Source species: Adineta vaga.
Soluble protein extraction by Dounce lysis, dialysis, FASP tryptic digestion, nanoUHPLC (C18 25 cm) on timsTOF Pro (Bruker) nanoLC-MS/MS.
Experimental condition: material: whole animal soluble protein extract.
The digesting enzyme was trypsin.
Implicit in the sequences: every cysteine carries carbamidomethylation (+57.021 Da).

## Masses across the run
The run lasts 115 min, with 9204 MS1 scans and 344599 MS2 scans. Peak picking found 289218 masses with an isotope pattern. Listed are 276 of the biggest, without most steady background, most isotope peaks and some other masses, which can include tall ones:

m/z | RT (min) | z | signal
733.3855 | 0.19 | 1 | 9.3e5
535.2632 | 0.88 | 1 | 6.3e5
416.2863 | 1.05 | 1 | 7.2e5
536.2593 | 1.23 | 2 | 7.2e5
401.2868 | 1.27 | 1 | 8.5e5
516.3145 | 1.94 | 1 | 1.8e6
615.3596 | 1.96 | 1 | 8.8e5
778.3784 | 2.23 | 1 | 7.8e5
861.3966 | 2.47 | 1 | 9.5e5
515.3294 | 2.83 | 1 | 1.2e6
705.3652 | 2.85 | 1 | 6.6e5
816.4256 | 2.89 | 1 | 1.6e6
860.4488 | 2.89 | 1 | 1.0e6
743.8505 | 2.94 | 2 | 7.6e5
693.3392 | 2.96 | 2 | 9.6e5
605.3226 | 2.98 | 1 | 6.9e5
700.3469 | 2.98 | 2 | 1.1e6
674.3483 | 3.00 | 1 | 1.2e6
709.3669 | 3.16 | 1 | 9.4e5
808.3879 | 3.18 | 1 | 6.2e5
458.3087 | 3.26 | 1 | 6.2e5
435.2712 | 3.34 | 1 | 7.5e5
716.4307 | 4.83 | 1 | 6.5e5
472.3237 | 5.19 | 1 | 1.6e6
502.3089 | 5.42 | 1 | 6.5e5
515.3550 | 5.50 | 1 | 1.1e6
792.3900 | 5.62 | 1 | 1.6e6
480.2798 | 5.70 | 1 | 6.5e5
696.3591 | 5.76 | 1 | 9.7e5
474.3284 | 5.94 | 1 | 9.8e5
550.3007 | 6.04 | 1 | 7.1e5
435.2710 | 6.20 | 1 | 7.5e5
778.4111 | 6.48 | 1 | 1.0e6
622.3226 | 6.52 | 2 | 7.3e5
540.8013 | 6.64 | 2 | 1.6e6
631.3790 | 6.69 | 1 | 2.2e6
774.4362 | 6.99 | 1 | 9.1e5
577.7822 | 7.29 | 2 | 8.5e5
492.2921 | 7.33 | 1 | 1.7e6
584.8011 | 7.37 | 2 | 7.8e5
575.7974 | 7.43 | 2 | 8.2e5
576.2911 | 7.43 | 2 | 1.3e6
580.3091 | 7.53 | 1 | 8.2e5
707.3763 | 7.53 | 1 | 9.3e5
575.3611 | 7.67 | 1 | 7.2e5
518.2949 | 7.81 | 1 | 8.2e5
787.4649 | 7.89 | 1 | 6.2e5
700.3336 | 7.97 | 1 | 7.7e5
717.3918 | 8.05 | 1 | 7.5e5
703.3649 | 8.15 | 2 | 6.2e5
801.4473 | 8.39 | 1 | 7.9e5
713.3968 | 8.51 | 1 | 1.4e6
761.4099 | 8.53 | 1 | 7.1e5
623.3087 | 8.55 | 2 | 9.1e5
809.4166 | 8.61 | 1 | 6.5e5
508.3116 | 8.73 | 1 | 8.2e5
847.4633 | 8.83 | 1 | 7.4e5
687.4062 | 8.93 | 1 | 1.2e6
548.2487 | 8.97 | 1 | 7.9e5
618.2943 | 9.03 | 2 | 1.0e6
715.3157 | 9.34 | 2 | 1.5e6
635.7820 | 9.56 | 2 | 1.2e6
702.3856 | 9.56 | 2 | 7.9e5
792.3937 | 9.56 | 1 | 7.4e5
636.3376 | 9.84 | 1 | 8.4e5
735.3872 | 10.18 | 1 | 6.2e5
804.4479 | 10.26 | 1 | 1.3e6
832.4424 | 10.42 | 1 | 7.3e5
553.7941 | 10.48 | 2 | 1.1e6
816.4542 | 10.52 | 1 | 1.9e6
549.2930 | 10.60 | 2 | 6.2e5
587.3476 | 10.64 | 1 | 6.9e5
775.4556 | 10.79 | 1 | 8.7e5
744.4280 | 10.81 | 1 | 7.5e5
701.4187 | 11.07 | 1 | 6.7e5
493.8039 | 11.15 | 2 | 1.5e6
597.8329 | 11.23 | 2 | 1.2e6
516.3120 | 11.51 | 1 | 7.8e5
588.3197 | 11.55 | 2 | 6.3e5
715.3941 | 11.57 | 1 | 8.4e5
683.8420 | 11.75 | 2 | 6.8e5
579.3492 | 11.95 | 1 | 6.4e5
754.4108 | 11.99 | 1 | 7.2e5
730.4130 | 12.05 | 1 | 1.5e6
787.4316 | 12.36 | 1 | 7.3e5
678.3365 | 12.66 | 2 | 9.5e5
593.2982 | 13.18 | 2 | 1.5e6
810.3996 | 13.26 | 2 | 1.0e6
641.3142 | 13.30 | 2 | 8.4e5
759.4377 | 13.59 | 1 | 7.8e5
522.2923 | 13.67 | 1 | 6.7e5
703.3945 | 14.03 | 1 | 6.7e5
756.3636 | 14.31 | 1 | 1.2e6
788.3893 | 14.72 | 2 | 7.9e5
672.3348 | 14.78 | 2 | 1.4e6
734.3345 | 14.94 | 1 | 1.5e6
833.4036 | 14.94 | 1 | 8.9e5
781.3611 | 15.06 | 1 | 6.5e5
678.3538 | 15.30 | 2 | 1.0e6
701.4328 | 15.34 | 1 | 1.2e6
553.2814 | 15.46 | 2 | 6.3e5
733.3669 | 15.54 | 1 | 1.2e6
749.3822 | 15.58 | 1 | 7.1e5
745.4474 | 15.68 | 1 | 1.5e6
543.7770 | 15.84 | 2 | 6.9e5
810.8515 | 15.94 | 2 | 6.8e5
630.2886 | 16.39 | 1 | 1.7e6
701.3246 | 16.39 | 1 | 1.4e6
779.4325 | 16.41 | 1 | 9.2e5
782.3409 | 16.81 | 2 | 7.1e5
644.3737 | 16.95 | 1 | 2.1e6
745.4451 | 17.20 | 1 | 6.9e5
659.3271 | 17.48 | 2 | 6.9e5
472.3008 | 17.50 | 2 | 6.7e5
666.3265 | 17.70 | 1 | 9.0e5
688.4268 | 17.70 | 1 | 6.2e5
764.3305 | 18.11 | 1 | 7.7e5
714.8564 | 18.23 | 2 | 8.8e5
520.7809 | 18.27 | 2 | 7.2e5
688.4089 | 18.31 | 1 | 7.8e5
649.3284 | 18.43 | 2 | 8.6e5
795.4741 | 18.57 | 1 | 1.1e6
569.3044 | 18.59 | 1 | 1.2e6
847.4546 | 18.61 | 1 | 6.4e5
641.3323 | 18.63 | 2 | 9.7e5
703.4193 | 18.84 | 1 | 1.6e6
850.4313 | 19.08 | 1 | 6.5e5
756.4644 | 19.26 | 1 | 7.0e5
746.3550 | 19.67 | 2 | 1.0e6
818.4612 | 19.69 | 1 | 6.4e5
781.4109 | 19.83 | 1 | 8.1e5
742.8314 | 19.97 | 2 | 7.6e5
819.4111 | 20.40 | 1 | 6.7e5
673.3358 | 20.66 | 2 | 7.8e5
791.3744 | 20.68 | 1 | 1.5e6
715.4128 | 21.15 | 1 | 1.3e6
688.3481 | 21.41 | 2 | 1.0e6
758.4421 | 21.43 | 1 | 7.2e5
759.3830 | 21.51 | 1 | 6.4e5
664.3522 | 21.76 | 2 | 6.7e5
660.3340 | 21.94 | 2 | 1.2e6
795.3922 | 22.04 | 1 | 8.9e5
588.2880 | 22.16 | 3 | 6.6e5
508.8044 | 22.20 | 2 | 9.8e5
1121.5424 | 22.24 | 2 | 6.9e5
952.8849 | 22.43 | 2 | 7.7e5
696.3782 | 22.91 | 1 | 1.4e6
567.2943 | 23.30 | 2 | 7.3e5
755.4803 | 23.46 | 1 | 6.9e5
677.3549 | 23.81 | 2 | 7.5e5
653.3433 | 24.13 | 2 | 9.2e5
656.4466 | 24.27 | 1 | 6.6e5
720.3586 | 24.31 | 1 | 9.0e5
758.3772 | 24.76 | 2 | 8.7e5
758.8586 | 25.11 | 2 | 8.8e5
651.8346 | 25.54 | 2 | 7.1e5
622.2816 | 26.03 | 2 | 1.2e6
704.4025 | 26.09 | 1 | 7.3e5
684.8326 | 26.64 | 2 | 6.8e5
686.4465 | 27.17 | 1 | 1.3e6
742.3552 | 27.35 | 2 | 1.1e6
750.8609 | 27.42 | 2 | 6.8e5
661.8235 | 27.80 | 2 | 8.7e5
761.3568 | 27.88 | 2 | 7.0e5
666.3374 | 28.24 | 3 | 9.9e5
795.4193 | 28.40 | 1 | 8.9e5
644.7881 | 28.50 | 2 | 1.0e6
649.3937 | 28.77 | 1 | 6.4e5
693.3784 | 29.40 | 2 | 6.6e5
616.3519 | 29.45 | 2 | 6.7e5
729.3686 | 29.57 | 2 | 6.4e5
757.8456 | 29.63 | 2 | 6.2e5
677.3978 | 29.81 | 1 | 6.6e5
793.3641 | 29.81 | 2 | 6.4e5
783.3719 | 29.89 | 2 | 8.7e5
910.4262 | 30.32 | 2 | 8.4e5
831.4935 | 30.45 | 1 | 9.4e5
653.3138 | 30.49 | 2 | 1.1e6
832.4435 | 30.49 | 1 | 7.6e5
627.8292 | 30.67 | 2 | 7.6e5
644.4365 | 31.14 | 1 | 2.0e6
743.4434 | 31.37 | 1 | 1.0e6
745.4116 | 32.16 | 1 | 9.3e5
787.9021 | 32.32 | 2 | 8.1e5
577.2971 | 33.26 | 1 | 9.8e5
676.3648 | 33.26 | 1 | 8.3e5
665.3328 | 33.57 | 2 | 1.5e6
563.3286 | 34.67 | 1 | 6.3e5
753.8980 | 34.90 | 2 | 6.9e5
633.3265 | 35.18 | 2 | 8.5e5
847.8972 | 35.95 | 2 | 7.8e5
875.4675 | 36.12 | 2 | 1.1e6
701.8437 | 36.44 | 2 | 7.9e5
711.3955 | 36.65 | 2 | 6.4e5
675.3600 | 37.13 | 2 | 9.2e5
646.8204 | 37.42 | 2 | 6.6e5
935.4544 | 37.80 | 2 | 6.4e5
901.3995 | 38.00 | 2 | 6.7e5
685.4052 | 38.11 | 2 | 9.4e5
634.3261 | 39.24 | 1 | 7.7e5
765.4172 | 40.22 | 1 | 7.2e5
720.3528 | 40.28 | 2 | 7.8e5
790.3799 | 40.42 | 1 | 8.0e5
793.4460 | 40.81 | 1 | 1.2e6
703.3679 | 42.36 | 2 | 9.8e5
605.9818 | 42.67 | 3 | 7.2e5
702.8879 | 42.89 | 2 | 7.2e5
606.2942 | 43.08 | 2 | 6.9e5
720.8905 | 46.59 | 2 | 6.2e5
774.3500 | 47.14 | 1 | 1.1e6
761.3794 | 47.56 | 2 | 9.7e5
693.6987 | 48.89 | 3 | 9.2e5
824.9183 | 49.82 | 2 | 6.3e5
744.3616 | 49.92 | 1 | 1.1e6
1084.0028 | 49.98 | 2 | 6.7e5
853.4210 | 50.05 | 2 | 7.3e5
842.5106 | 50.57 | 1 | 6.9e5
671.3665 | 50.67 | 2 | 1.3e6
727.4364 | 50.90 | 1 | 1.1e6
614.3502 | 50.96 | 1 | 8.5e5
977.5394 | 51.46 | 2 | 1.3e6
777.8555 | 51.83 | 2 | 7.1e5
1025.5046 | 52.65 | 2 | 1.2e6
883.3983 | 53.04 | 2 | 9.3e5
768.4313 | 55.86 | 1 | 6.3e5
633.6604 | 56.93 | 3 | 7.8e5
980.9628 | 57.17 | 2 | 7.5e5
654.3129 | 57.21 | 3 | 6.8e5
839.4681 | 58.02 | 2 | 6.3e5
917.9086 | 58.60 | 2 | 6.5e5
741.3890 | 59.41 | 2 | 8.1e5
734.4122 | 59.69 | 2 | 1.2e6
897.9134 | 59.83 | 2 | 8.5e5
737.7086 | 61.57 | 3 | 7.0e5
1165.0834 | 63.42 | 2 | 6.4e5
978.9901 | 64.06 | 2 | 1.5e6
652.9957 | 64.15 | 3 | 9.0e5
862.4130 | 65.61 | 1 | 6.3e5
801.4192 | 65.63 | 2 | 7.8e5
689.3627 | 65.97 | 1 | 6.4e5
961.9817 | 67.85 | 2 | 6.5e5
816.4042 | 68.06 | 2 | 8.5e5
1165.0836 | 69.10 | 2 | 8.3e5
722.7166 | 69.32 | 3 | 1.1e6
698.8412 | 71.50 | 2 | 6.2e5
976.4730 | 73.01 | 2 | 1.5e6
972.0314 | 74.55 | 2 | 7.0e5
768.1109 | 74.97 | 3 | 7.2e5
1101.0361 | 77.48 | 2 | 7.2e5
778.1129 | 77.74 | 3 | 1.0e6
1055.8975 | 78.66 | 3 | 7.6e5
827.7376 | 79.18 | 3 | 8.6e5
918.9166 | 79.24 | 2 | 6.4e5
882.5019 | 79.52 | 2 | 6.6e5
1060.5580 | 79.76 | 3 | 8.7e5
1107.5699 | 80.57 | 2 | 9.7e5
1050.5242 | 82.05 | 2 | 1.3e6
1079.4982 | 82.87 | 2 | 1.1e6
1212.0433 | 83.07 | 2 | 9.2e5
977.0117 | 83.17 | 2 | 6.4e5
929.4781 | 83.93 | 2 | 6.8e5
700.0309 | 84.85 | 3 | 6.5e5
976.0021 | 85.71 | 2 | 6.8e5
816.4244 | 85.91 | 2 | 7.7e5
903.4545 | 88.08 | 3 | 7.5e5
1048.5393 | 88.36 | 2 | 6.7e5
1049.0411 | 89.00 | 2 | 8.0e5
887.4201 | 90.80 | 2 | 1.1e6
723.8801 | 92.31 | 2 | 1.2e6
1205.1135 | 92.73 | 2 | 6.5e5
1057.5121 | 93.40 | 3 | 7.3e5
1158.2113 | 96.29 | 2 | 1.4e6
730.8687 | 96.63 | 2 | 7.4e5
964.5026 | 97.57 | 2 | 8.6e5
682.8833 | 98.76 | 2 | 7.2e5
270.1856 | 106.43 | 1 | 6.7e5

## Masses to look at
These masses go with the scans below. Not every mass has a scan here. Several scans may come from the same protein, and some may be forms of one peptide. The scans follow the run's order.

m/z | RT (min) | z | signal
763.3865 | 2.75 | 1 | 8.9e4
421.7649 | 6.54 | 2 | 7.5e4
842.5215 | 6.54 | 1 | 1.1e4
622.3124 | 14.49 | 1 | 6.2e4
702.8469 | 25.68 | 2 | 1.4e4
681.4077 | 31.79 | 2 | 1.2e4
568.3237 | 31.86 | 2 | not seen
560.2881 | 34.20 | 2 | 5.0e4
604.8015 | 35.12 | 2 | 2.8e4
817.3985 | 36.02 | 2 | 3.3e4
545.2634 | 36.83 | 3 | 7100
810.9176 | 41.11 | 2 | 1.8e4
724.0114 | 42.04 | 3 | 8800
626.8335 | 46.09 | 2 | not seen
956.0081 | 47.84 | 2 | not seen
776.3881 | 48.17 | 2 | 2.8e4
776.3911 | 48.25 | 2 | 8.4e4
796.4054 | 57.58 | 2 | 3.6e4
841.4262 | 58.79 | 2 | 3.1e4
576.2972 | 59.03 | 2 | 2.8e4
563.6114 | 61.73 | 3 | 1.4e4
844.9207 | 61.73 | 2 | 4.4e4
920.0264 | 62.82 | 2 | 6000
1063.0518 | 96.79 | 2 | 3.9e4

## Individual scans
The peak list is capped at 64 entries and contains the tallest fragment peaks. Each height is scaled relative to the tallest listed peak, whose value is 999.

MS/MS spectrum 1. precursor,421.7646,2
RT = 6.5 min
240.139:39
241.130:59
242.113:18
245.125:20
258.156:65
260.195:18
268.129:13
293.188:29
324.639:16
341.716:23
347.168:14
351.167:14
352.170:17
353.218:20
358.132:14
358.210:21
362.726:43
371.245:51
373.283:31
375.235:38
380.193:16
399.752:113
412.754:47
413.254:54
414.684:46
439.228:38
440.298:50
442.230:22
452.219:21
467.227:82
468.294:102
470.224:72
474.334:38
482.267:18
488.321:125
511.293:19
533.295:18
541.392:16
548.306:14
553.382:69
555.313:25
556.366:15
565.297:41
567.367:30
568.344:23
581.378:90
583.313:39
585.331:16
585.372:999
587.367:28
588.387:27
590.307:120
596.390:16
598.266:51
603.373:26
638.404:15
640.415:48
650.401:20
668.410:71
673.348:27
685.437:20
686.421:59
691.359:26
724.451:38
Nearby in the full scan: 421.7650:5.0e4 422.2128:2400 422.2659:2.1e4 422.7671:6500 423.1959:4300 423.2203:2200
Possible identities:
  TRPLISR: 99%
Source protein: a variant or close relative of Calcium-transporting ATPase (IZO911_LOCUS32257, A0A815BAN2, Adineta steineri)
Assignments:
585.372  y(5)
488.321  y(4)
468.294  b(4)
581.378  b(5)
668.410  b(6)
553.382  a(5)
258.156  b(2)
241.130  b(2)-NH3
413.254  precursor-NH3^2+
371.245  y(6)^2+
440.298  a(4)
640.415  a(6)
412.754  precursor-H2O^2+
362.726  y(6)-NH3^2+
724.451  y(6)-NH3
375.235  y(3)
567.367  y(5)-H2O
293.188  y(5)^2+
568.344  y(5)-NH3
358.210  y(3)-NH3
245.125  y(2)-NH3
650.401  b(6)-H2O

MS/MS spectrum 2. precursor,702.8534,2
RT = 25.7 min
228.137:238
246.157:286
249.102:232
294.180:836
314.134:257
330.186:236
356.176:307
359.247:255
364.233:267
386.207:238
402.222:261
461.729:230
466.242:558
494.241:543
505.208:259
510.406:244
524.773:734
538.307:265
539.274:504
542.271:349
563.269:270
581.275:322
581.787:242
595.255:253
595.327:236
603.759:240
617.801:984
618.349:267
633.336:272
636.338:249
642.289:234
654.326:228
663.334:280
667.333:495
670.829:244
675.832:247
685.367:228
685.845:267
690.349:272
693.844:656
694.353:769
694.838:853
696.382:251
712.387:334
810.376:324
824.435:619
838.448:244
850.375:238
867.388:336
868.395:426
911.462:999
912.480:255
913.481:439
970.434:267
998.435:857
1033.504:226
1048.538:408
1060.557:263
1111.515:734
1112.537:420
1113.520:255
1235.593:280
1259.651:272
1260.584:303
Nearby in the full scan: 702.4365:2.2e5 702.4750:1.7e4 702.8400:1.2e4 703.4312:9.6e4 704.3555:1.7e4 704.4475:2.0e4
Possible identities:
  AVGEHSQTGMIFK: 99%
Source protein: Calcium-transporting ATPase (IZO911_LOCUS32257, A0A815BAN2, Adineta steineri)
Assignments:
911.462  y(8)
617.801  y(11)^2+
998.435  b(10)
294.180  y(2)
524.773  y(9)^2+
1111.515  b(11)
693.844  precursor-H2O^2+
824.435  y(7)
466.242  a(5)
494.241  b(5)
667.333  y(12)^2+
1048.538  y(9)
867.388  b(9)
810.376  b(8)
581.275  b(6)
538.307  y(4)
696.382  y(6)
228.137  b(3)
850.375  b(9)-NH3
595.327  y(5)

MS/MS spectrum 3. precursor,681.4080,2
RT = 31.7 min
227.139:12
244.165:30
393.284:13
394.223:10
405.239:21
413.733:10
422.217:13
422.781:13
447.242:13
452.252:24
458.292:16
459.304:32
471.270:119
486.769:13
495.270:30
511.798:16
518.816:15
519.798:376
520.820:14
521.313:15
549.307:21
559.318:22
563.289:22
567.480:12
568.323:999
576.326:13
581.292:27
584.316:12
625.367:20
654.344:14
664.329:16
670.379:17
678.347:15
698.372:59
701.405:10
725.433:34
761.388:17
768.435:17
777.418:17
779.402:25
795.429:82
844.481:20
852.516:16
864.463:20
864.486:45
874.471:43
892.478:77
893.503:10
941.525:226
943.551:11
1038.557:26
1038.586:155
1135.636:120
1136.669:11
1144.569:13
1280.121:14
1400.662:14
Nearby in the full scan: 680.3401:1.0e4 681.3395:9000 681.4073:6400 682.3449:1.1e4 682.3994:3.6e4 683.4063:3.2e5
Possible identities:
  LLPPPEKETLPK: 99%
Source protein: Calcium-transporting ATPase (IZO911_LOCUS32257, A0A815BAN2, Adineta steineri)
Assignments:
568.323  y(10)^2+
519.798  y(9)^2+
941.525  y(8)
1038.586  y(9)
1135.636  y(10)
471.270  y(8)^2+
698.372  int PEKETL
244.165  y(2)
581.292  int PPEKE
452.252  int PPEK
559.318  y(10)-H2O^2+
549.307  int PPPEK
844.481  y(7)
458.292  y(4)
678.347  int PPPEKE
227.139  y(2)-NH3
413.733  y(7)-H2O^2+

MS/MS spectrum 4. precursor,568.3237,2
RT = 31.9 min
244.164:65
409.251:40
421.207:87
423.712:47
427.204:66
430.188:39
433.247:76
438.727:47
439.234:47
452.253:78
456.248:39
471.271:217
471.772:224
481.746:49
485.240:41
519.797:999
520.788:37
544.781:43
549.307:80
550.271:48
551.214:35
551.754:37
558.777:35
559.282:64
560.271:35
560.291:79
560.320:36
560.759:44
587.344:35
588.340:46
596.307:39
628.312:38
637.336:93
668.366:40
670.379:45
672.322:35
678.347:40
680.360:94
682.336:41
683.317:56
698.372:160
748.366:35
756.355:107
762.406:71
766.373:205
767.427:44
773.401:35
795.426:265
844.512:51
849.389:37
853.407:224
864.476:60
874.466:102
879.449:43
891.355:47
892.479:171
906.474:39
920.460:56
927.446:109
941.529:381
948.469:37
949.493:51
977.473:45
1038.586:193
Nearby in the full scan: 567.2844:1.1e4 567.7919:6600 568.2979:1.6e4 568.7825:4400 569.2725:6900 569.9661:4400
Against scan 3, the neutral mass is about 226.17 Da lighter. Recurring here: scan 3's y(2), y(8), y(8)^2+, y(9) and y(9)^2+.
Possible identities:
  PPPEKETLPK: 99%
Source protein: Calcium-transporting ATPase (IZO911_LOCUS32257, A0A815BAN2, Adineta steineri)
Assignments:
519.797  y(9)^2+
941.529  y(8)
471.772  y(8)^2+ 13C
471.271  y(8)^2+
1038.586  y(9)
892.479  b(8)
698.372  int PEKETL
874.466  b(8)-H2O
421.207  b(4)
549.307  b(5)
452.253  int PPEK
244.164  y(2)
678.347  b(6)
587.344  y(5)

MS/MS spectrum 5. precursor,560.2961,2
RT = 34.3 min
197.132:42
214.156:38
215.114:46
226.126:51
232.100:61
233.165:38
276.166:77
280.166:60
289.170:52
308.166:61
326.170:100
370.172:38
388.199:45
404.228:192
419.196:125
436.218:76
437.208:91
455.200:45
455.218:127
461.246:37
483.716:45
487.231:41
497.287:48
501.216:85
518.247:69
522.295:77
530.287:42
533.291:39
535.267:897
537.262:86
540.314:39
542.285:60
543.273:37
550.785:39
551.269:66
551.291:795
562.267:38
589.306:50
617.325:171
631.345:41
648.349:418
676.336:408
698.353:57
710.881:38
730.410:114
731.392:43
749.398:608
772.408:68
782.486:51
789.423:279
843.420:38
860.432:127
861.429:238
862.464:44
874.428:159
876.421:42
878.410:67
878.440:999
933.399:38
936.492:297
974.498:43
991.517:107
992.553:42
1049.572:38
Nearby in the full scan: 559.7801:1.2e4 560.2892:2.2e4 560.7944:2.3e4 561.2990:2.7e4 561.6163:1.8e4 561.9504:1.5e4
Possible identities:
  QLETLMQTR: 99%
Source protein: a variant or close relative of Calcium-transporting ATPase (IZO911_LOCUS32257, A0A815BAN2, Adineta steineri)
Assignments:
878.440  y(7)
535.267  y(4)
551.291  precursor-H2O^2+
749.398  y(6)
648.349  y(5)
404.228  y(3)
455.218  b(4)-NH3
860.432  y(7)-H2O
991.517  y(8)
276.166  y(2)
518.247  y(4)-NH3
698.353  b(6)-H2O
974.498  y(8)-NH3
731.392  y(6)-H2O
214.156  a(2)

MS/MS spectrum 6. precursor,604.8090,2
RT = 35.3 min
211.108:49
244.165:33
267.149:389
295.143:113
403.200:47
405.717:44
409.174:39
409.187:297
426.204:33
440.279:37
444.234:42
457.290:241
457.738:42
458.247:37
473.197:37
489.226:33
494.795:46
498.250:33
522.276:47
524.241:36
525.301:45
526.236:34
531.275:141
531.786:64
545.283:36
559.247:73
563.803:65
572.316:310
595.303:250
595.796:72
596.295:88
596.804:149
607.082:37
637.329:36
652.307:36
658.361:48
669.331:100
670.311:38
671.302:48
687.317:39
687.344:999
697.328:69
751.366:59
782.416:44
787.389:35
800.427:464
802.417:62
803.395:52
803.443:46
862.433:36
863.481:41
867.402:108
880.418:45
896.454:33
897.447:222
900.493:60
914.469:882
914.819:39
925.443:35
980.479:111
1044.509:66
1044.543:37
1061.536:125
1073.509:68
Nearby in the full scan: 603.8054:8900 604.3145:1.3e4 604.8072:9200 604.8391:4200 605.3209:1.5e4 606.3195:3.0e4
Possible identities:
  FFNIDDGRPK: 99%
Source protein: a variant or close relative of Calcium-transporting ATPase (IZO911_LOCUS32257, A0A815BAN2, Adineta steineri)
Assignments:
687.344  y(6)
914.469  y(8)
800.427  y(7)
267.149  a(2)
572.316  y(5)
409.187  b(3)
457.290  y(4)
897.447  y(8)-NH3
531.275  y(9)^2+
1061.536  y(9)
295.143  b(2)
669.331  y(6)-H2O
596.295  precursor-NH3^2+
595.796  precursor-H2O^2+
522.276  b(4)
782.416  y(7)-H2O
457.738  y(8)^2+
670.311  y(6)-NH3
896.454  y(8)-H2O
244.165  y(2)

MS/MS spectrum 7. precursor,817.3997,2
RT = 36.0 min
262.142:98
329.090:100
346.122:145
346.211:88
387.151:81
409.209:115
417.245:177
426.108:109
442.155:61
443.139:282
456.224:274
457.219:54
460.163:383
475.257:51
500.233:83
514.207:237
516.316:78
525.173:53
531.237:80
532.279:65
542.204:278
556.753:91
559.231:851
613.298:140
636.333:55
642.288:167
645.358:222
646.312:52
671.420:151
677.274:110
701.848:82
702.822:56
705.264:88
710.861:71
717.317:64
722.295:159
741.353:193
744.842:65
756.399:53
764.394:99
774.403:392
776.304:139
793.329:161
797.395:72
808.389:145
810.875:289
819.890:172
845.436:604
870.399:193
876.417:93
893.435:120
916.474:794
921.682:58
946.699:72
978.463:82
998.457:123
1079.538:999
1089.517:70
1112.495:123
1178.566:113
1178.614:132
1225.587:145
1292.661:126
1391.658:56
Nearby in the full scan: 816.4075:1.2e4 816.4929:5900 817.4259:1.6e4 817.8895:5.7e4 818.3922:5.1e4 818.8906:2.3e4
Possible identities:
  SRPDGEVEQNLFDK: 99%
Source protein: a variant or close relative of Calcium-transporting ATPase (IZO911_LOCUS32257, A0A815BAN2, Adineta steineri)
Assignments:
456.224  b(4)
741.353  b(7)
870.399  b(8)
642.288  b(6)
1225.587  b(11)
808.389  precursor-H2O^2+
613.298  b(11)^2+
1112.495  b(10)
998.457  b(9)
893.435  y(7)
409.209  y(3)
1178.566  y(10)
764.394  y(6)
262.142  y(2)
876.417  y(7)-NH3
556.753  b(10)^2+
636.333  y(5)

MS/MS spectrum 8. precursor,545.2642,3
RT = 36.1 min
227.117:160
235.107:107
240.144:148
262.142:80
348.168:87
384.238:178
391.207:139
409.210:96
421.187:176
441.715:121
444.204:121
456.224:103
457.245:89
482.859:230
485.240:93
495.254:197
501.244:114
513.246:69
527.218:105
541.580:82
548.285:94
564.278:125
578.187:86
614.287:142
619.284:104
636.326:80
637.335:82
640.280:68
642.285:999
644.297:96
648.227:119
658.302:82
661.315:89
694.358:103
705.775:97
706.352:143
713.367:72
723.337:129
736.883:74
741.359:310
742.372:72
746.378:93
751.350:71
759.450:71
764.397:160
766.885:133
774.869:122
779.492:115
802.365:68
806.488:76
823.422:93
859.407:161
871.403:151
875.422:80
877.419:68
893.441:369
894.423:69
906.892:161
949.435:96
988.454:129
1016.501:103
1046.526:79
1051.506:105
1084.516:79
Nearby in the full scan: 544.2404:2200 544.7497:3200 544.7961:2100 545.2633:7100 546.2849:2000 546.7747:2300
The same neutral mass as scan 7, in a different charge state and at about the same time. Shared peaks include that scan's b(4), b(6), b(7), y(2), y(3), y(5), y(6) and y(7).
Possible identities:
  SRPDGEVEQNLFDK: 99%
Source protein: a variant or close relative of Calcium-transporting ATPase (IZO911_LOCUS32257, A0A815BAN2, Adineta steineri)
Assignments:
642.285  b(6)
893.441  y(7)
741.359  b(7)
227.117  b(2)-NH3
764.397  y(6)
723.337  b(7)-H2O
456.224  b(4)
409.210  y(3)
485.240  int EQNL
746.378  y(6)-H2O
262.142  y(2)
636.326  y(5)
875.422  y(7)-H2O
513.246  b(5)

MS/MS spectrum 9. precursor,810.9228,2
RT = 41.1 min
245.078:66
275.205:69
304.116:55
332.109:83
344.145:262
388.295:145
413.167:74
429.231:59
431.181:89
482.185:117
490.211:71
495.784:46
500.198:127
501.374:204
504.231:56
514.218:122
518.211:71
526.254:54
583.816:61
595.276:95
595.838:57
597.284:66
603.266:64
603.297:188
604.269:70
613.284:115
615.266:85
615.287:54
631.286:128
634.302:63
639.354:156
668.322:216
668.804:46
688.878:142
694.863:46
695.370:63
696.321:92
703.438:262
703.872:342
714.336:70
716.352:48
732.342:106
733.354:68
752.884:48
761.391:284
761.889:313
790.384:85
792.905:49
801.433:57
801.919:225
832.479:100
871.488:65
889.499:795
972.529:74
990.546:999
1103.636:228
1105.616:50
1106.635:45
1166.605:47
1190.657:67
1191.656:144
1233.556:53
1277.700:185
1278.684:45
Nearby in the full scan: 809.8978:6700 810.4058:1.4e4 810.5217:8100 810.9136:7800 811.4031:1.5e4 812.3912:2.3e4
Possible identities:
  VDESSLTGESDLIKK: 99%
Source protein: Calcium-transporting ATPase (IZO911_LOCUS32257, A0A815BAN2, Adineta steineri)
Assignments:
990.546  y(9)
889.499  y(8)
703.872  y(13)^2+
761.889  y(14)^2+ 13C
761.391  y(14)^2+
703.438  y(6)
344.145  b(3)
1103.636  y(10)
801.919  precursor-H2O^2+
501.374  y(4)
603.297  a(6)
1277.700  y(12)
639.354  y(12)^2+
388.295  y(3)
631.286  b(6)
500.198  b(5)-H2O
613.284  b(6)-H2O
732.342  b(7)
832.479  y(7)
431.181  b(4)
332.109  int DES
413.167  b(4)-H2O
972.529  y(9)-H2O
518.211  b(5)
714.336  b(7)-H2O
275.205  y(2)
1190.657  y(11)
245.078  int DE
871.488  y(8)-H2O
695.370  y(13)-NH3^2+
595.838  y(11)^2+
304.116  int ESS
1233.556  b(12)
752.884  y(14)-NH3^2+
694.863  y(13)-H2O^2+
495.784  y(9)^2+

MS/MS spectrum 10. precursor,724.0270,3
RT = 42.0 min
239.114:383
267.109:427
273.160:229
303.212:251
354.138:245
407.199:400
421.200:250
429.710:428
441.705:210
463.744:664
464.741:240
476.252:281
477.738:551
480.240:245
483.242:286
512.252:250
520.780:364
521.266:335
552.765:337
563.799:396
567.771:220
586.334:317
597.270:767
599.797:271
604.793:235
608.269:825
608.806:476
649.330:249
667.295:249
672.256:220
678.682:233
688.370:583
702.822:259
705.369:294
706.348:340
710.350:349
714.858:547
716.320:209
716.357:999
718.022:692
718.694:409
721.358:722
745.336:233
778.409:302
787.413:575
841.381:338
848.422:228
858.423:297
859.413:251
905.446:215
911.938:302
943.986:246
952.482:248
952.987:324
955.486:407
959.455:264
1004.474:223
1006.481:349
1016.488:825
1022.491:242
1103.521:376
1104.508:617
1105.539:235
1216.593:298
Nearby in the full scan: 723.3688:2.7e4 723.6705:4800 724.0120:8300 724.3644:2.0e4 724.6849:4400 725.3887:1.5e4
Possible identities:
  HESKDPFLLSGTHIMEGSGK: 99%
Source protein: Calcium-transporting ATPase (IZO911_LOCUS32257, A0A815BAN2, Adineta steineri)
Assignments:
716.357  b(13)-H2O^2+
608.269  y(6)
1016.488  y(10)
597.270  b(5)
721.358  y(7)
718.022  precursor-H2O^3+
787.413  y(15)^2+
477.738  b(8)^2+
608.806  y(12)^2+
429.710  y(8)^2+
267.109  b(2)
239.114  a(2)
1103.521  y(11)
841.381  b(7)
952.987  y(18)^2+ 13C
778.409  y(15)-H2O^2+
911.938  b(16)^2+
1216.593  y(12)
858.423  y(8)
483.242  int THIM
599.797  y(12)-H2O^2+
959.455  y(9)
421.200  b(7)^2+
952.482  y(18)^2+
943.986  y(18)-NH3^2+
354.138  b(3)
480.240  y(9)^2+
273.160  y(3)-H2O

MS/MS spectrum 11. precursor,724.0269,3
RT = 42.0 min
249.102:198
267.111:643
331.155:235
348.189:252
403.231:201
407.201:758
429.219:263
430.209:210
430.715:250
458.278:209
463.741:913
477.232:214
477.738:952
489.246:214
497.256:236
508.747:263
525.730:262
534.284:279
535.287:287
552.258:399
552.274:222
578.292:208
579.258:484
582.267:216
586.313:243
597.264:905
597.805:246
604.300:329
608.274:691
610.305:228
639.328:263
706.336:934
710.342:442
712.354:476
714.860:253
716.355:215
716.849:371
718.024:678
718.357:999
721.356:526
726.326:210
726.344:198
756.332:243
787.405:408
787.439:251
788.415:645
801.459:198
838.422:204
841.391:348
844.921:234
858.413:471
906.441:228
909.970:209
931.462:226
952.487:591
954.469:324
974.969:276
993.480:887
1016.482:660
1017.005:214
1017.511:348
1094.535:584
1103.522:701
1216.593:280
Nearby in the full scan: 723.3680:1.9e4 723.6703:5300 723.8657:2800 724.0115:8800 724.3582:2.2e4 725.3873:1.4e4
Same precursor as scan 10 and at about the same time. Shared peaks include that scan's y(6), y(7), y(8), y(10), y(11), y(12), y(15)^2+ and y(18)^2+.
Possible identities:
  HESKDPFLLSGTHIMEGSGK: 99%
Source protein: Calcium-transporting ATPase (IZO911_LOCUS32257, A0A815BAN2, Adineta steineri)
Assignments:
718.357  precursor-NH3^3+
477.738  b(8)^2+
597.264  b(5)
1103.522  y(11)
608.274  y(6)
718.024  precursor-H2O^3+
1016.482  y(10)
267.111  b(2)
952.487  y(18)^2+
721.356  y(7)
579.258  b(5)-H2O
858.413  y(8)
787.405  y(15)^2+
552.258  y(11)^2+
716.849  b(13)-NH3^2+
841.391  b(7)
1017.511  y(19)^2+ 13C
954.469  b(8)
1216.593  y(12)
534.284  b(9)^2+
974.969  b(18)-H2O^2+
508.747  y(10)^2+
348.189  y(4)
597.805  b(11)-NH3^2+
844.921  y(16)^2+
931.462  b(17)-H2O^2+
716.355  b(13)-H2O^2+
477.232  y(5)
1017.005  y(19)^2+
838.422  b(15)-H2O^2+
249.102  b(2)-H2O

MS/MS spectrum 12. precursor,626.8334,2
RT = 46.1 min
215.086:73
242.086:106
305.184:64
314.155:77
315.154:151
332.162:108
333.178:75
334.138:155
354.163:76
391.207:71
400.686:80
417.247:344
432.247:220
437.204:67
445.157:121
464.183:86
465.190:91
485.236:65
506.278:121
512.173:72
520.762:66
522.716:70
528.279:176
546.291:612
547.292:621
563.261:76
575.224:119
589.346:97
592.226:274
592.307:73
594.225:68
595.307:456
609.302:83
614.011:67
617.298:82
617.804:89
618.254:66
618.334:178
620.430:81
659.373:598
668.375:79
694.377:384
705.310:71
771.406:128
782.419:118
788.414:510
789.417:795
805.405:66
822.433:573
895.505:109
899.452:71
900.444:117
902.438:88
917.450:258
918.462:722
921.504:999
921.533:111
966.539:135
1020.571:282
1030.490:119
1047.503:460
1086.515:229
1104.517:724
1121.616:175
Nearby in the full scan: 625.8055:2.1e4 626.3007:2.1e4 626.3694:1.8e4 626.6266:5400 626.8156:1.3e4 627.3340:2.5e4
Possible identities:
  MTVVQVYVGEK: 99%
Source protein: Calcium-transporting ATPase (IZO911_LOCUS32257, A0A815BAN2, Adineta steineri)
Assignments:
921.504  y(8)
822.433  y(7)
595.307  y(5)
694.377  y(6)
1020.571  y(9)
432.247  y(4)
1121.616  y(10)
332.162  b(3)
314.155  b(3)-H2O
333.178  y(3)
215.086  b(2)-H2O
805.405  y(7)-NH3
Likely co-fragmented peptide: FGEEEIELER, 2+, precursor 625.80. Ions: b(3) 334.138, y(3) 417.247, y(4) 546.291, b(5) 592.226, y(5) 659.373, b(6) 705.310, y(6) 788.414, y(7) 917.450

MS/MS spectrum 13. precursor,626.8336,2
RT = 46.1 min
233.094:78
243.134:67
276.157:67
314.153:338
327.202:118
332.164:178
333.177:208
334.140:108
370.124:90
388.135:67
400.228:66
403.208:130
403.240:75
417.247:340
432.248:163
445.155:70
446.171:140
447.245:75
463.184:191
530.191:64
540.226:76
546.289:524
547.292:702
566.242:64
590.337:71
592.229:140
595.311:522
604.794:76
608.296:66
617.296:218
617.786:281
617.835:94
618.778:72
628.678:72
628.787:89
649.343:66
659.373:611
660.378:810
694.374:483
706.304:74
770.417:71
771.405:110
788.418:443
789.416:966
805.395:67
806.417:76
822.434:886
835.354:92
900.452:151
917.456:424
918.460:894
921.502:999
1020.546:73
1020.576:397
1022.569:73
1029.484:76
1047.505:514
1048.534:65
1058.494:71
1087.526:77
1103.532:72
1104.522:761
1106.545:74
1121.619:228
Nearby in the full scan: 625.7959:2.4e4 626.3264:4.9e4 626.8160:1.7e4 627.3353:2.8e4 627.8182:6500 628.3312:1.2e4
Same precursor as scan 12 and at about the same time. Recurring here: scan 12's y(3), y(4), y(5), y(6), y(7), y(8), y(9) and y(10).
Possible identities:
  MTVVQVYVGEK: 99%
Source protein: Calcium-transporting ATPase (IZO911_LOCUS32257, A0A815BAN2, Adineta steineri)
Assignments:
921.502  y(8)
822.434  y(7)
595.311  y(5)
694.374  y(6)
1020.576  y(9)
314.153  b(3)-H2O
1121.619  y(10)
333.177  y(3)
332.164  b(3)
432.248  y(4)
403.208  y(7)-NH3^2+
327.202  int VVQ
617.835  precursor-H2O^2+
233.094  b(2)
1106.545  b(10)
805.395  y(7)-NH3
276.157  y(2)
Likely co-fragmented peptide: FGEEEIELER, 2+, precursor 625.80. Ions: b(3) 334.140, y(3) 417.247, b(4) 463.184, y(4) 546.289, b(5) 592.229, y(5) 659.373, y(6) 788.418, y(7) 917.456

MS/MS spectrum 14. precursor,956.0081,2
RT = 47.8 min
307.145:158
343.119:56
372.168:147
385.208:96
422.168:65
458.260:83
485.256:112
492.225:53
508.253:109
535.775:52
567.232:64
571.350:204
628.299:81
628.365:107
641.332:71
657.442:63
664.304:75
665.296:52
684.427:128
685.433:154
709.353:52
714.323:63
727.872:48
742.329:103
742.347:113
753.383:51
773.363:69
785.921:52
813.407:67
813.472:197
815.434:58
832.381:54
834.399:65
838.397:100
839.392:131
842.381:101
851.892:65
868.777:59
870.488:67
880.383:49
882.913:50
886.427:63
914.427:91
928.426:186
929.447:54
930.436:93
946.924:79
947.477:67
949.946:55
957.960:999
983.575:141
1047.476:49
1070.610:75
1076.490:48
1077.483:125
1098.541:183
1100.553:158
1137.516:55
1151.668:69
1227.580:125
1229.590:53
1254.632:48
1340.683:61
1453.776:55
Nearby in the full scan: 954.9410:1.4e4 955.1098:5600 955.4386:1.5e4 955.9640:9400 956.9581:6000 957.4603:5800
Possible identities:
  TKEVILEGISVNSGYSSK: 99%
Source protein: a variant or close relative of Calcium-transporting ATPase (IZO911_LOCUS32257, A0A815BAN2, Adineta steineri)
Assignments:
571.350  b(5)
813.472  b(7)
928.426  y(9)
1098.541  y(11)
983.575  b(9)
684.427  b(6)
1227.580  y(12)
742.329  y(7)
458.260  b(4)
628.299  y(6)
1070.610  b(10)
1151.668  b(11)-H2O
947.477  precursor-NH3^2+
870.488  b(8)
422.168  int NSGY
1340.683  y(13)
1453.776  y(14)

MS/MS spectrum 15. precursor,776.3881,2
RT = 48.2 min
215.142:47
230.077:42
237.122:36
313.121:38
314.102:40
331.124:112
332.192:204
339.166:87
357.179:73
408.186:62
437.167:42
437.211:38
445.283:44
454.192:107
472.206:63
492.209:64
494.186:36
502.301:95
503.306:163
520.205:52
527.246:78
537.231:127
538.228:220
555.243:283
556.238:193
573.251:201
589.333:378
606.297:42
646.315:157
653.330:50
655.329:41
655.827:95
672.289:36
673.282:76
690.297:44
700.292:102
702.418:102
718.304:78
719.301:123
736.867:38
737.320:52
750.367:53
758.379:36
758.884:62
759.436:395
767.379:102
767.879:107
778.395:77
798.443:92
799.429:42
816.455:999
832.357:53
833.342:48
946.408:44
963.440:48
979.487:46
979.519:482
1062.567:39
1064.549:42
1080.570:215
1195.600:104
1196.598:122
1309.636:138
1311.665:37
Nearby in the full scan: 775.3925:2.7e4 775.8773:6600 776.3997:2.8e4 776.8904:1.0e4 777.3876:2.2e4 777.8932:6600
Possible identities:
  EINDTYGGLSGLGQK: 99%
Source protein: Calcium-transporting ATPase (IZO911_LOCUS32257, A0A815BAN2, Adineta steineri)
Assignments:
816.455  y(9)
979.519  y(10)
759.436  y(8)
589.333  y(6)
555.243  b(5)-H2O
1080.570  y(11)
332.192  y(3)
573.251  b(5)
646.315  y(13)-H2O^2+
1309.636  y(13)
719.301  b(6)-NH3
1196.598  y(12) 13C
331.124  int NDT
767.879  precursor-NH3^2+
454.192  b(4)-H2O
1195.600  y(12)
767.379  precursor-H2O^2+
702.418  y(7)
502.301  y(5)
798.443  y(9)-H2O
339.166  b(3)-H2O
718.304  b(6)-H2O
357.179  b(3)
472.206  b(4)
832.357  b(8)-H2O
833.342  b(8)-NH3
963.440  b(9)
215.142  a(2)
445.283  y(4)
946.408  b(9)-NH3
437.167  int DTYG
799.429  y(9)-NH3
230.077  int ND
655.329  y(13)^2+
1062.567  y(11)-H2O
494.186  int NDTY

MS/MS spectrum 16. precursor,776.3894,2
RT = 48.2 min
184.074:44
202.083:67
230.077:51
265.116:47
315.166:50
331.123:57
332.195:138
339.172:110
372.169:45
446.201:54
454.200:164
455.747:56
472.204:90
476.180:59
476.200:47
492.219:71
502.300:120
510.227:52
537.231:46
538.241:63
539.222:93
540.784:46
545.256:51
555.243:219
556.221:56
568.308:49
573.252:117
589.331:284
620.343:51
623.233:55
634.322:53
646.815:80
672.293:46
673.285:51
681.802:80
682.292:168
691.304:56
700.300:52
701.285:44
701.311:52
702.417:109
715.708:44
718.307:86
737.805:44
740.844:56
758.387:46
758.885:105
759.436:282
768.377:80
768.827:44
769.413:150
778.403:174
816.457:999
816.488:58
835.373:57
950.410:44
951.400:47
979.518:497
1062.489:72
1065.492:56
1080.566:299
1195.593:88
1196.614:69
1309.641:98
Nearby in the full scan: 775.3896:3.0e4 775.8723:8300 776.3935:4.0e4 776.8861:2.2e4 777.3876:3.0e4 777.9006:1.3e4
The same precursor as scan 15 and at about the same time. Shared peaks include scan 15's y(6), y(7), y(8), y(9), y(10), y(11), y(12) and y(13).
Possible identities:
  EINDTYGGLSGLGQK: 99%
Source protein: Calcium-transporting ATPase (IZO911_LOCUS32257, A0A815BAN2, Adineta steineri)
Assignments:
816.457  y(9)
979.518  y(10)
1080.566  y(11)
589.331  y(6)
759.436  y(8)
555.243  b(5)-H2O
454.200  b(4)-H2O
332.195  y(3)
502.300  y(5)
573.252  b(5)
339.172  b(3)-H2O
702.417  y(7)
1309.641  y(13)
472.204  b(4)
1195.593  y(12)
718.307  b(6)-H2O
646.815  y(13)-NH3^2+
202.083  int ND-CO
331.123  int NDT
556.221  b(5)-NH3
230.077  int ND
545.256  a(5)
315.166  y(3)-NH3
540.784  y(11)^2+

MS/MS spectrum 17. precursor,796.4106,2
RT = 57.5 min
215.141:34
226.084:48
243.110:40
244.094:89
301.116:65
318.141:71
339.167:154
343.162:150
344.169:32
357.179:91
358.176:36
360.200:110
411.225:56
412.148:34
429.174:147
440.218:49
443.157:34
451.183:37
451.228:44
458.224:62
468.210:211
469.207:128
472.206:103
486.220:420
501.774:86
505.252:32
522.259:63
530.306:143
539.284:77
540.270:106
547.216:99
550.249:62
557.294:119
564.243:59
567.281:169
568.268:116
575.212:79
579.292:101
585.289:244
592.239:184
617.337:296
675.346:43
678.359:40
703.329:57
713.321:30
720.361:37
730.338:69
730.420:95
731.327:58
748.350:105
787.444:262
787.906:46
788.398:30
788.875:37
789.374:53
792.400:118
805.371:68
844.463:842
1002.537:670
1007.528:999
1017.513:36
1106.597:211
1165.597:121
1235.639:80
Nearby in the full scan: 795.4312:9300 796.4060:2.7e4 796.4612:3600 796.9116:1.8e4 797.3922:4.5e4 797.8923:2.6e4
Possible identities: none found

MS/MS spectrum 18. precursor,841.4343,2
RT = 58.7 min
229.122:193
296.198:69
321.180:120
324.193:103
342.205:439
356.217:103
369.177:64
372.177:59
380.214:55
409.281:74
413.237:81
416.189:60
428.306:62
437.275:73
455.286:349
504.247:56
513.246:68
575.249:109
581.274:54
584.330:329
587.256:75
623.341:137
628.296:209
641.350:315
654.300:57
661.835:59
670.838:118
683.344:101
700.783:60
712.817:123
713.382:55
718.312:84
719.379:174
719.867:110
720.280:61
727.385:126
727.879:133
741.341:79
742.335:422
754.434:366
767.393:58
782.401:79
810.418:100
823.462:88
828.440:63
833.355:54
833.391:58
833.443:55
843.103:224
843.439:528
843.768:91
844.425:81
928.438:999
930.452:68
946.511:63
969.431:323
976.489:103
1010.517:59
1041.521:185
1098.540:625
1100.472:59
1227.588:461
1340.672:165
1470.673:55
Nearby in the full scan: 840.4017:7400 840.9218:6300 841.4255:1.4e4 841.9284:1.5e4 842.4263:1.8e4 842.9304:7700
Relative to scan 14, the neutral mass is about 229.15 Da lighter. Shared peaks include that scan's y(6), y(7), y(9), y(11), y(12) and y(13). Shifted by that mass: that scan's b(5) to 342.205 (b(3) here), b(6) to 455.286 (b(4) here), b(7) to 584.330 (b(5) here), b(8) to 641.350 (b(6) here), b(9) to 754.434 (b(7) here).
Possible identities:
  EVILEGISVNSGYSSK: 99%
Source protein: Calcium-transporting ATPase (IZO911_LOCUS32257, A0A815BAN2, Adineta steineri)
Assignments:
928.438  y(9)
1098.540  y(11)
1227.588  y(12)
342.205  b(3)
742.335  y(7)
754.434  b(7)
455.286  b(4)
584.330  b(5)
641.350  b(6)
628.296  y(6)
229.122  b(2)
1041.521  y(10)
1340.672  y(13)
623.341  b(6)-H2O
727.385  y(14)^2+
321.180  y(3)
670.838  y(13)^2+
324.193  b(3)-H2O
356.217  int ILE
823.462  b(8)-H2O
413.237  int ILEG
437.275  b(4)-H2O
661.835  y(13)-H2O^2+

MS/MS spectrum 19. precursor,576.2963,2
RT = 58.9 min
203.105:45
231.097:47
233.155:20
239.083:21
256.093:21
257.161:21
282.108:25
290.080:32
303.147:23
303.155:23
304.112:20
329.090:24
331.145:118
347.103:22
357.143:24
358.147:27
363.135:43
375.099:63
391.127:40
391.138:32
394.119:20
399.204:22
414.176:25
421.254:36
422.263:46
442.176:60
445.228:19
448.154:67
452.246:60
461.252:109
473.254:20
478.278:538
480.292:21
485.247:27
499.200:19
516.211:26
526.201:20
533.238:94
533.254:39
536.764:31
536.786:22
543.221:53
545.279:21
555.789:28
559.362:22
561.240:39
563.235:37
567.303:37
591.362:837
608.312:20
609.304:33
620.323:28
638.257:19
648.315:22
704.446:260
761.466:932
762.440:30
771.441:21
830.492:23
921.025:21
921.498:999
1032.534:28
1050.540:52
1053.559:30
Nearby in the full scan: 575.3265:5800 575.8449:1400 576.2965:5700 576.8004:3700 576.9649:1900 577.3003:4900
Possible identities:
  TECGLLGFVVG: 98%
Source protein: Calcium-transporting ATPase (IZO911_LOCUS32257, A0A815BAN2, Adineta steineri)
Assignments:
921.498  y(9)
761.466  y(8)
591.362  y(6)
478.278  y(5)
704.446  y(7)
331.145  int CGL
448.154  b(4)
543.221  b(5)-H2O
1050.540  y(10)
231.097  b(2)
203.105  a(2)
363.135  a(3)
391.127  b(3)
561.240  b(5)
567.303  precursor-H2O^2+
421.254  y(4)
1032.534  y(10)-H2O
347.103  int ECG

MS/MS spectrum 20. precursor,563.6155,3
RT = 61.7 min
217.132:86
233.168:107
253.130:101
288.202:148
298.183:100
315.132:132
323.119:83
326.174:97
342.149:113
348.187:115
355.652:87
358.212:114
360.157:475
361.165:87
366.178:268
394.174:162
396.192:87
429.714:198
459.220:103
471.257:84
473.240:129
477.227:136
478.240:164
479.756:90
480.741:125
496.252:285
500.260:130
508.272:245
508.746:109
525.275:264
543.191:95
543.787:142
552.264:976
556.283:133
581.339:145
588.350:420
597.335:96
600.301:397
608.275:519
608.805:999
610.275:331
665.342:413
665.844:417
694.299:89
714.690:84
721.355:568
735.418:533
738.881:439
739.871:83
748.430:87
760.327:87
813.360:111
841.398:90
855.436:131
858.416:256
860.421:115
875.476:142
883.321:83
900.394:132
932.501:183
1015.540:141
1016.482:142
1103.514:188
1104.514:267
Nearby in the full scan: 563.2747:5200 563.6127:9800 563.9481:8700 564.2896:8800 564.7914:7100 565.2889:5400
Against scan 11, this peptide measures about 481.23 Da lighter. Shared peaks include scan 11's y(5), y(6), y(7), y(8), y(10), y(10)^2+, y(11) and y(11)^2+. Shifted by that mass: that scan's b(7) to 360.157 (b(3) here), b(8) to 473.240 (b(4) here).
Possible identities:
  DPFLLSGTHIMEGSGK: 99%
Source protein: Calcium-transporting ATPase (IZO911_LOCUS32257, A0A815BAN2, Adineta steineri)
Assignments:
608.805  y(12)^2+
552.264  y(11)^2+
721.355  y(7)
608.275  y(6)
360.157  b(3)
738.881  y(14)^2+
665.844  y(13)^2+ 13C
665.342  y(13)^2+
600.301  y(12)-NH3^2+
525.275  y(15)^3+
858.416  y(8)
429.714  y(8)^2+
1103.514  y(11)
1016.482  y(10)
477.227  y(5)
473.240  b(4)
348.187  y(4)
358.212  int PFL
342.149  b(3)-H2O
508.746  y(10)^2+
459.220  y(5)-H2O
841.398  y(8)-NH3

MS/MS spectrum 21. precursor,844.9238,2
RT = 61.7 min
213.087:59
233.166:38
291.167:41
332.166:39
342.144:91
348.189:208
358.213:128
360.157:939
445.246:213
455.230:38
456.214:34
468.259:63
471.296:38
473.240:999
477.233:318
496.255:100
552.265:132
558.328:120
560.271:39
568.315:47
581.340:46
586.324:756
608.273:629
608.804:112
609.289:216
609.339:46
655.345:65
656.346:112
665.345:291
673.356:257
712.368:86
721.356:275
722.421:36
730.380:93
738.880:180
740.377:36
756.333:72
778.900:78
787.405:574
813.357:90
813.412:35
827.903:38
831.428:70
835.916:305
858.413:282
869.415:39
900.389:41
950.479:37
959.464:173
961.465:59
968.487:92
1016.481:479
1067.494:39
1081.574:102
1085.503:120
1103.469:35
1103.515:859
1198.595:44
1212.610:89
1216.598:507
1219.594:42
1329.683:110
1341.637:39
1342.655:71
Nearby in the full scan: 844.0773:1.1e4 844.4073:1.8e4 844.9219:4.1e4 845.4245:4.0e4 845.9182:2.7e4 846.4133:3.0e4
The same neutral mass as scan 20, at another charge and at about the same time. Shared peaks include that scan's y(7), y(8), y(10), y(11), y(11)^2+, y(12)^2+, y(13)^2+ and y(14)^2+.
Possible identities:
  DPFLLSGTHIMEGSGK: 99%
Source protein: Calcium-transporting ATPase (IZO911_LOCUS32257, A0A815BAN2, Adineta steineri)
Assignments:
473.240  b(4)
360.157  b(3)
1103.515  y(11)
586.324  b(5)
608.273  y(6)
787.405  y(15)^2+
1216.598  y(12)
1016.481  y(10)
477.233  y(5)
835.916  precursor-H2O^2+
665.345  y(13)^2+
858.413  y(8)
721.356  y(7)
673.356  b(6)
445.246  a(4)
348.189  y(4)
738.880  y(14)^2+
959.464  y(9)
552.265  y(11)^2+
358.213  int PFL
558.328  a(5)
1085.503  y(11)-H2O
608.804  y(12)^2+
656.346  y(13)-H2O^2+
1329.683  y(13)
1081.574  b(10)
730.380  b(7)
968.487  b(9)
342.144  b(3)-H2O
1212.610  b(11)
712.368  b(7)-H2O
778.900  y(15)-NH3^2+
831.428  b(8)
655.345  b(6)-H2O
213.087  b(2)
568.315  b(5)-H2O
1198.595  y(12)-H2O
291.167  y(3)
471.296  int PFLL
455.230  b(4)-H2O
950.479  b(9)-H2O
813.412  b(8)-H2O

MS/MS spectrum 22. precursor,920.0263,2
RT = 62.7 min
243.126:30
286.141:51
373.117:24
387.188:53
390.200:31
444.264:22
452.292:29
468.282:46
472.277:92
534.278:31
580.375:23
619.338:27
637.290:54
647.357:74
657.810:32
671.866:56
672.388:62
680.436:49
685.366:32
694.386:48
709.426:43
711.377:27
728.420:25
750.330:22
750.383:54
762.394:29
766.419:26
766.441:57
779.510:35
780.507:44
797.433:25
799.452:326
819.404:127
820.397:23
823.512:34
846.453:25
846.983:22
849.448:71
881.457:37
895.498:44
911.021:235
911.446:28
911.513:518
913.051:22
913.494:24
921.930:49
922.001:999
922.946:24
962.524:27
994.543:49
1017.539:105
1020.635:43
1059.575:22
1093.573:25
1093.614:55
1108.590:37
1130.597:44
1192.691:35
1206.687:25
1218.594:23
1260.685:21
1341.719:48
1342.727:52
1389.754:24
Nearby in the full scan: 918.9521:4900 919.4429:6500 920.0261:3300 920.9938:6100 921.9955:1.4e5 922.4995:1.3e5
Possible identities:
  QIPIKEIVVGDICQVK: 99%
Source protein: a variant or close relative of Calcium-transporting ATPase (IZO911_LOCUS32257, A0A815BAN2, Adineta steineri)
Assignments:
911.513  precursor-NH3^2+
799.452  y(14)^2+
911.021  precursor-H2O^2+
819.404  y(7)
1017.539  y(9)
647.357  y(5)
286.141  int GDI
680.436  int PIKEIV
694.386  y(12)^2+
468.282  int PIKE
709.426  b(6)
1020.635  b(9)
1192.691  b(11)
685.366  y(12)-H2O^2+
534.278  y(4)
452.292  b(4)
762.394  y(6)
797.433  b(14)^2+
580.375  b(5)
846.983  b(15)^2+

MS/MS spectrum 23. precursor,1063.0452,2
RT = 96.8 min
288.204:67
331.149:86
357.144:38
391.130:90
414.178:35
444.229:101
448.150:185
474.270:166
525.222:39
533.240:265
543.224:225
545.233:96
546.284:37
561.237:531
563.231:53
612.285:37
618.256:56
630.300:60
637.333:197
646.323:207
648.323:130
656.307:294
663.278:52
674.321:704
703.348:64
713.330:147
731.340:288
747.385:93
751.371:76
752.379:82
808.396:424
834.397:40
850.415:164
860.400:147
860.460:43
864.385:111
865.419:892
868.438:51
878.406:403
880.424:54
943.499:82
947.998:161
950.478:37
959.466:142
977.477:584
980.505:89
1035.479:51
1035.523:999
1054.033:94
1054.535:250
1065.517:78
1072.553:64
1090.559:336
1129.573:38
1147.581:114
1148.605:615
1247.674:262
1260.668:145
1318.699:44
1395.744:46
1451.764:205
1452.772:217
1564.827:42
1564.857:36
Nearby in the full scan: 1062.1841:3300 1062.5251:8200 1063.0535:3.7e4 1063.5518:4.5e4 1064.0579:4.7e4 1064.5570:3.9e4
Possible identities:
  TECGLLGFVLGLGGNYGEIR: 99%
Source protein: a variant or close relative of Calcium-transporting ATPase (IZO911_LOCUS32257, A0A815BAN2, Adineta steineri)
Assignments:
1035.523  y(10)
865.419  y(8)
674.321  b(6)
1148.605  y(11)
977.477  b(9)
561.237  b(5)
808.396  y(7)
878.406  b(8)
1090.559  b(10)
656.307  b(6)-H2O
731.340  b(7)
533.240  a(5)
1247.674  y(12)
1054.535  precursor-NH3^2+
543.224  b(5)-H2O
1452.772  y(14) 13C
646.323  a(6)
1451.764  y(14)
637.333  y(5)
448.150  b(4)
474.270  y(4)
850.415  a(8)
947.998  y(18)^2+
860.400  b(8)-H2O
713.330  b(7)-H2O
1260.668  b(12)
959.466  b(9)-H2O
1147.581  b(11)
444.229  int CGLL
1054.033  precursor-H2O^2+
391.130  b(3)
751.371  y(6)
288.204  y(2)
1072.553  b(10)-H2O
703.348  a(7)
1129.573  b(11)-H2O
1564.857  y(15)

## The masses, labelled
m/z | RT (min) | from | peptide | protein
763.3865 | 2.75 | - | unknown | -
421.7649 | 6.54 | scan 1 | TRPLISR | a variant or close relative of Calcium-transporting ATPase (A0A815BAN2)
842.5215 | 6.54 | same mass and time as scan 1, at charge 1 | TRPLISR | a variant or close relative of Calcium-transporting ATPase (A0A815BAN2)
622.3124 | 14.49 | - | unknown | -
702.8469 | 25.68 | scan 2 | AVGEHSQTGMIFK | Calcium-transporting ATPase (A0A815BAN2)
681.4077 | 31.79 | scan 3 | LLPPPEKETLPK | Calcium-transporting ATPase (A0A815BAN2)
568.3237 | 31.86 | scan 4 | PPPEKETLPK | Calcium-transporting ATPase (A0A815BAN2)
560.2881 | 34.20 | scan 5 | QLETLMQTR | a variant or close relative of Calcium-transporting ATPase (A0A815BAN2)
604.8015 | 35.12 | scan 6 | FFNIDDGRPK | a variant or close relative of Calcium-transporting ATPase (A0A815BAN2)
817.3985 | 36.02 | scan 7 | SRPDGEVEQNLFDK | a variant or close relative of Calcium-transporting ATPase (A0A815BAN2)
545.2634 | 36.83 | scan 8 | SRPDGEVEQNLFDK | a variant or close relative of Calcium-transporting ATPase (A0A815BAN2)
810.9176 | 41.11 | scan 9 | VDESSLTGESDLIKK | Calcium-transporting ATPase (A0A815BAN2)
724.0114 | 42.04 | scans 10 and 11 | HESKDPFLLSGTHIMEGSGK | Calcium-transporting ATPase (A0A815BAN2)
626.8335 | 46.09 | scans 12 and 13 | MTVVQVYVGEK | Calcium-transporting ATPase (A0A815BAN2)
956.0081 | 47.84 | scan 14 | TKEVILEGISVNSGYSSK | a variant or close relative of Calcium-transporting ATPase (A0A815BAN2)
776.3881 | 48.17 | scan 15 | EINDTYGGLSGLGQK | Calcium-transporting ATPase (A0A815BAN2)
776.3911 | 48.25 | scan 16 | EINDTYGGLSGLGQK | Calcium-transporting ATPase (A0A815BAN2)
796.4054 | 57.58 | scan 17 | unknown | -
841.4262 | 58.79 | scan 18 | EVILEGISVNSGYSSK | Calcium-transporting ATPase (A0A815BAN2)
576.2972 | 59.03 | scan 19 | TECGLLGFVVG | Calcium-transporting ATPase (A0A815BAN2)
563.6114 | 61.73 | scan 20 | DPFLLSGTHIMEGSGK | Calcium-transporting ATPase (A0A815BAN2)
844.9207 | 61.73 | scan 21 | DPFLLSGTHIMEGSGK | Calcium-transporting ATPase (A0A815BAN2)
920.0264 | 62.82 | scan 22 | QIPIKEIVVGDICQVK | a variant or close relative of Calcium-transporting ATPase (A0A815BAN2)
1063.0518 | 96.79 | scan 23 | TECGLLGFVLGLGGNYGEIR | a variant or close relative of Calcium-transporting ATPase (A0A815BAN2)

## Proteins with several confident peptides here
- Scans 1, 2, 3, 4, 5, 6, 7, 8, 9, 10, 11, 12, 13, 14, 15, 16, 18, 19, 20, 21, 22 and 23: 17 peptides of Calcium-transporting ATPase (IZO911_LOCUS32257, A0A815BAN2, Adineta steineri) or of its close relatives.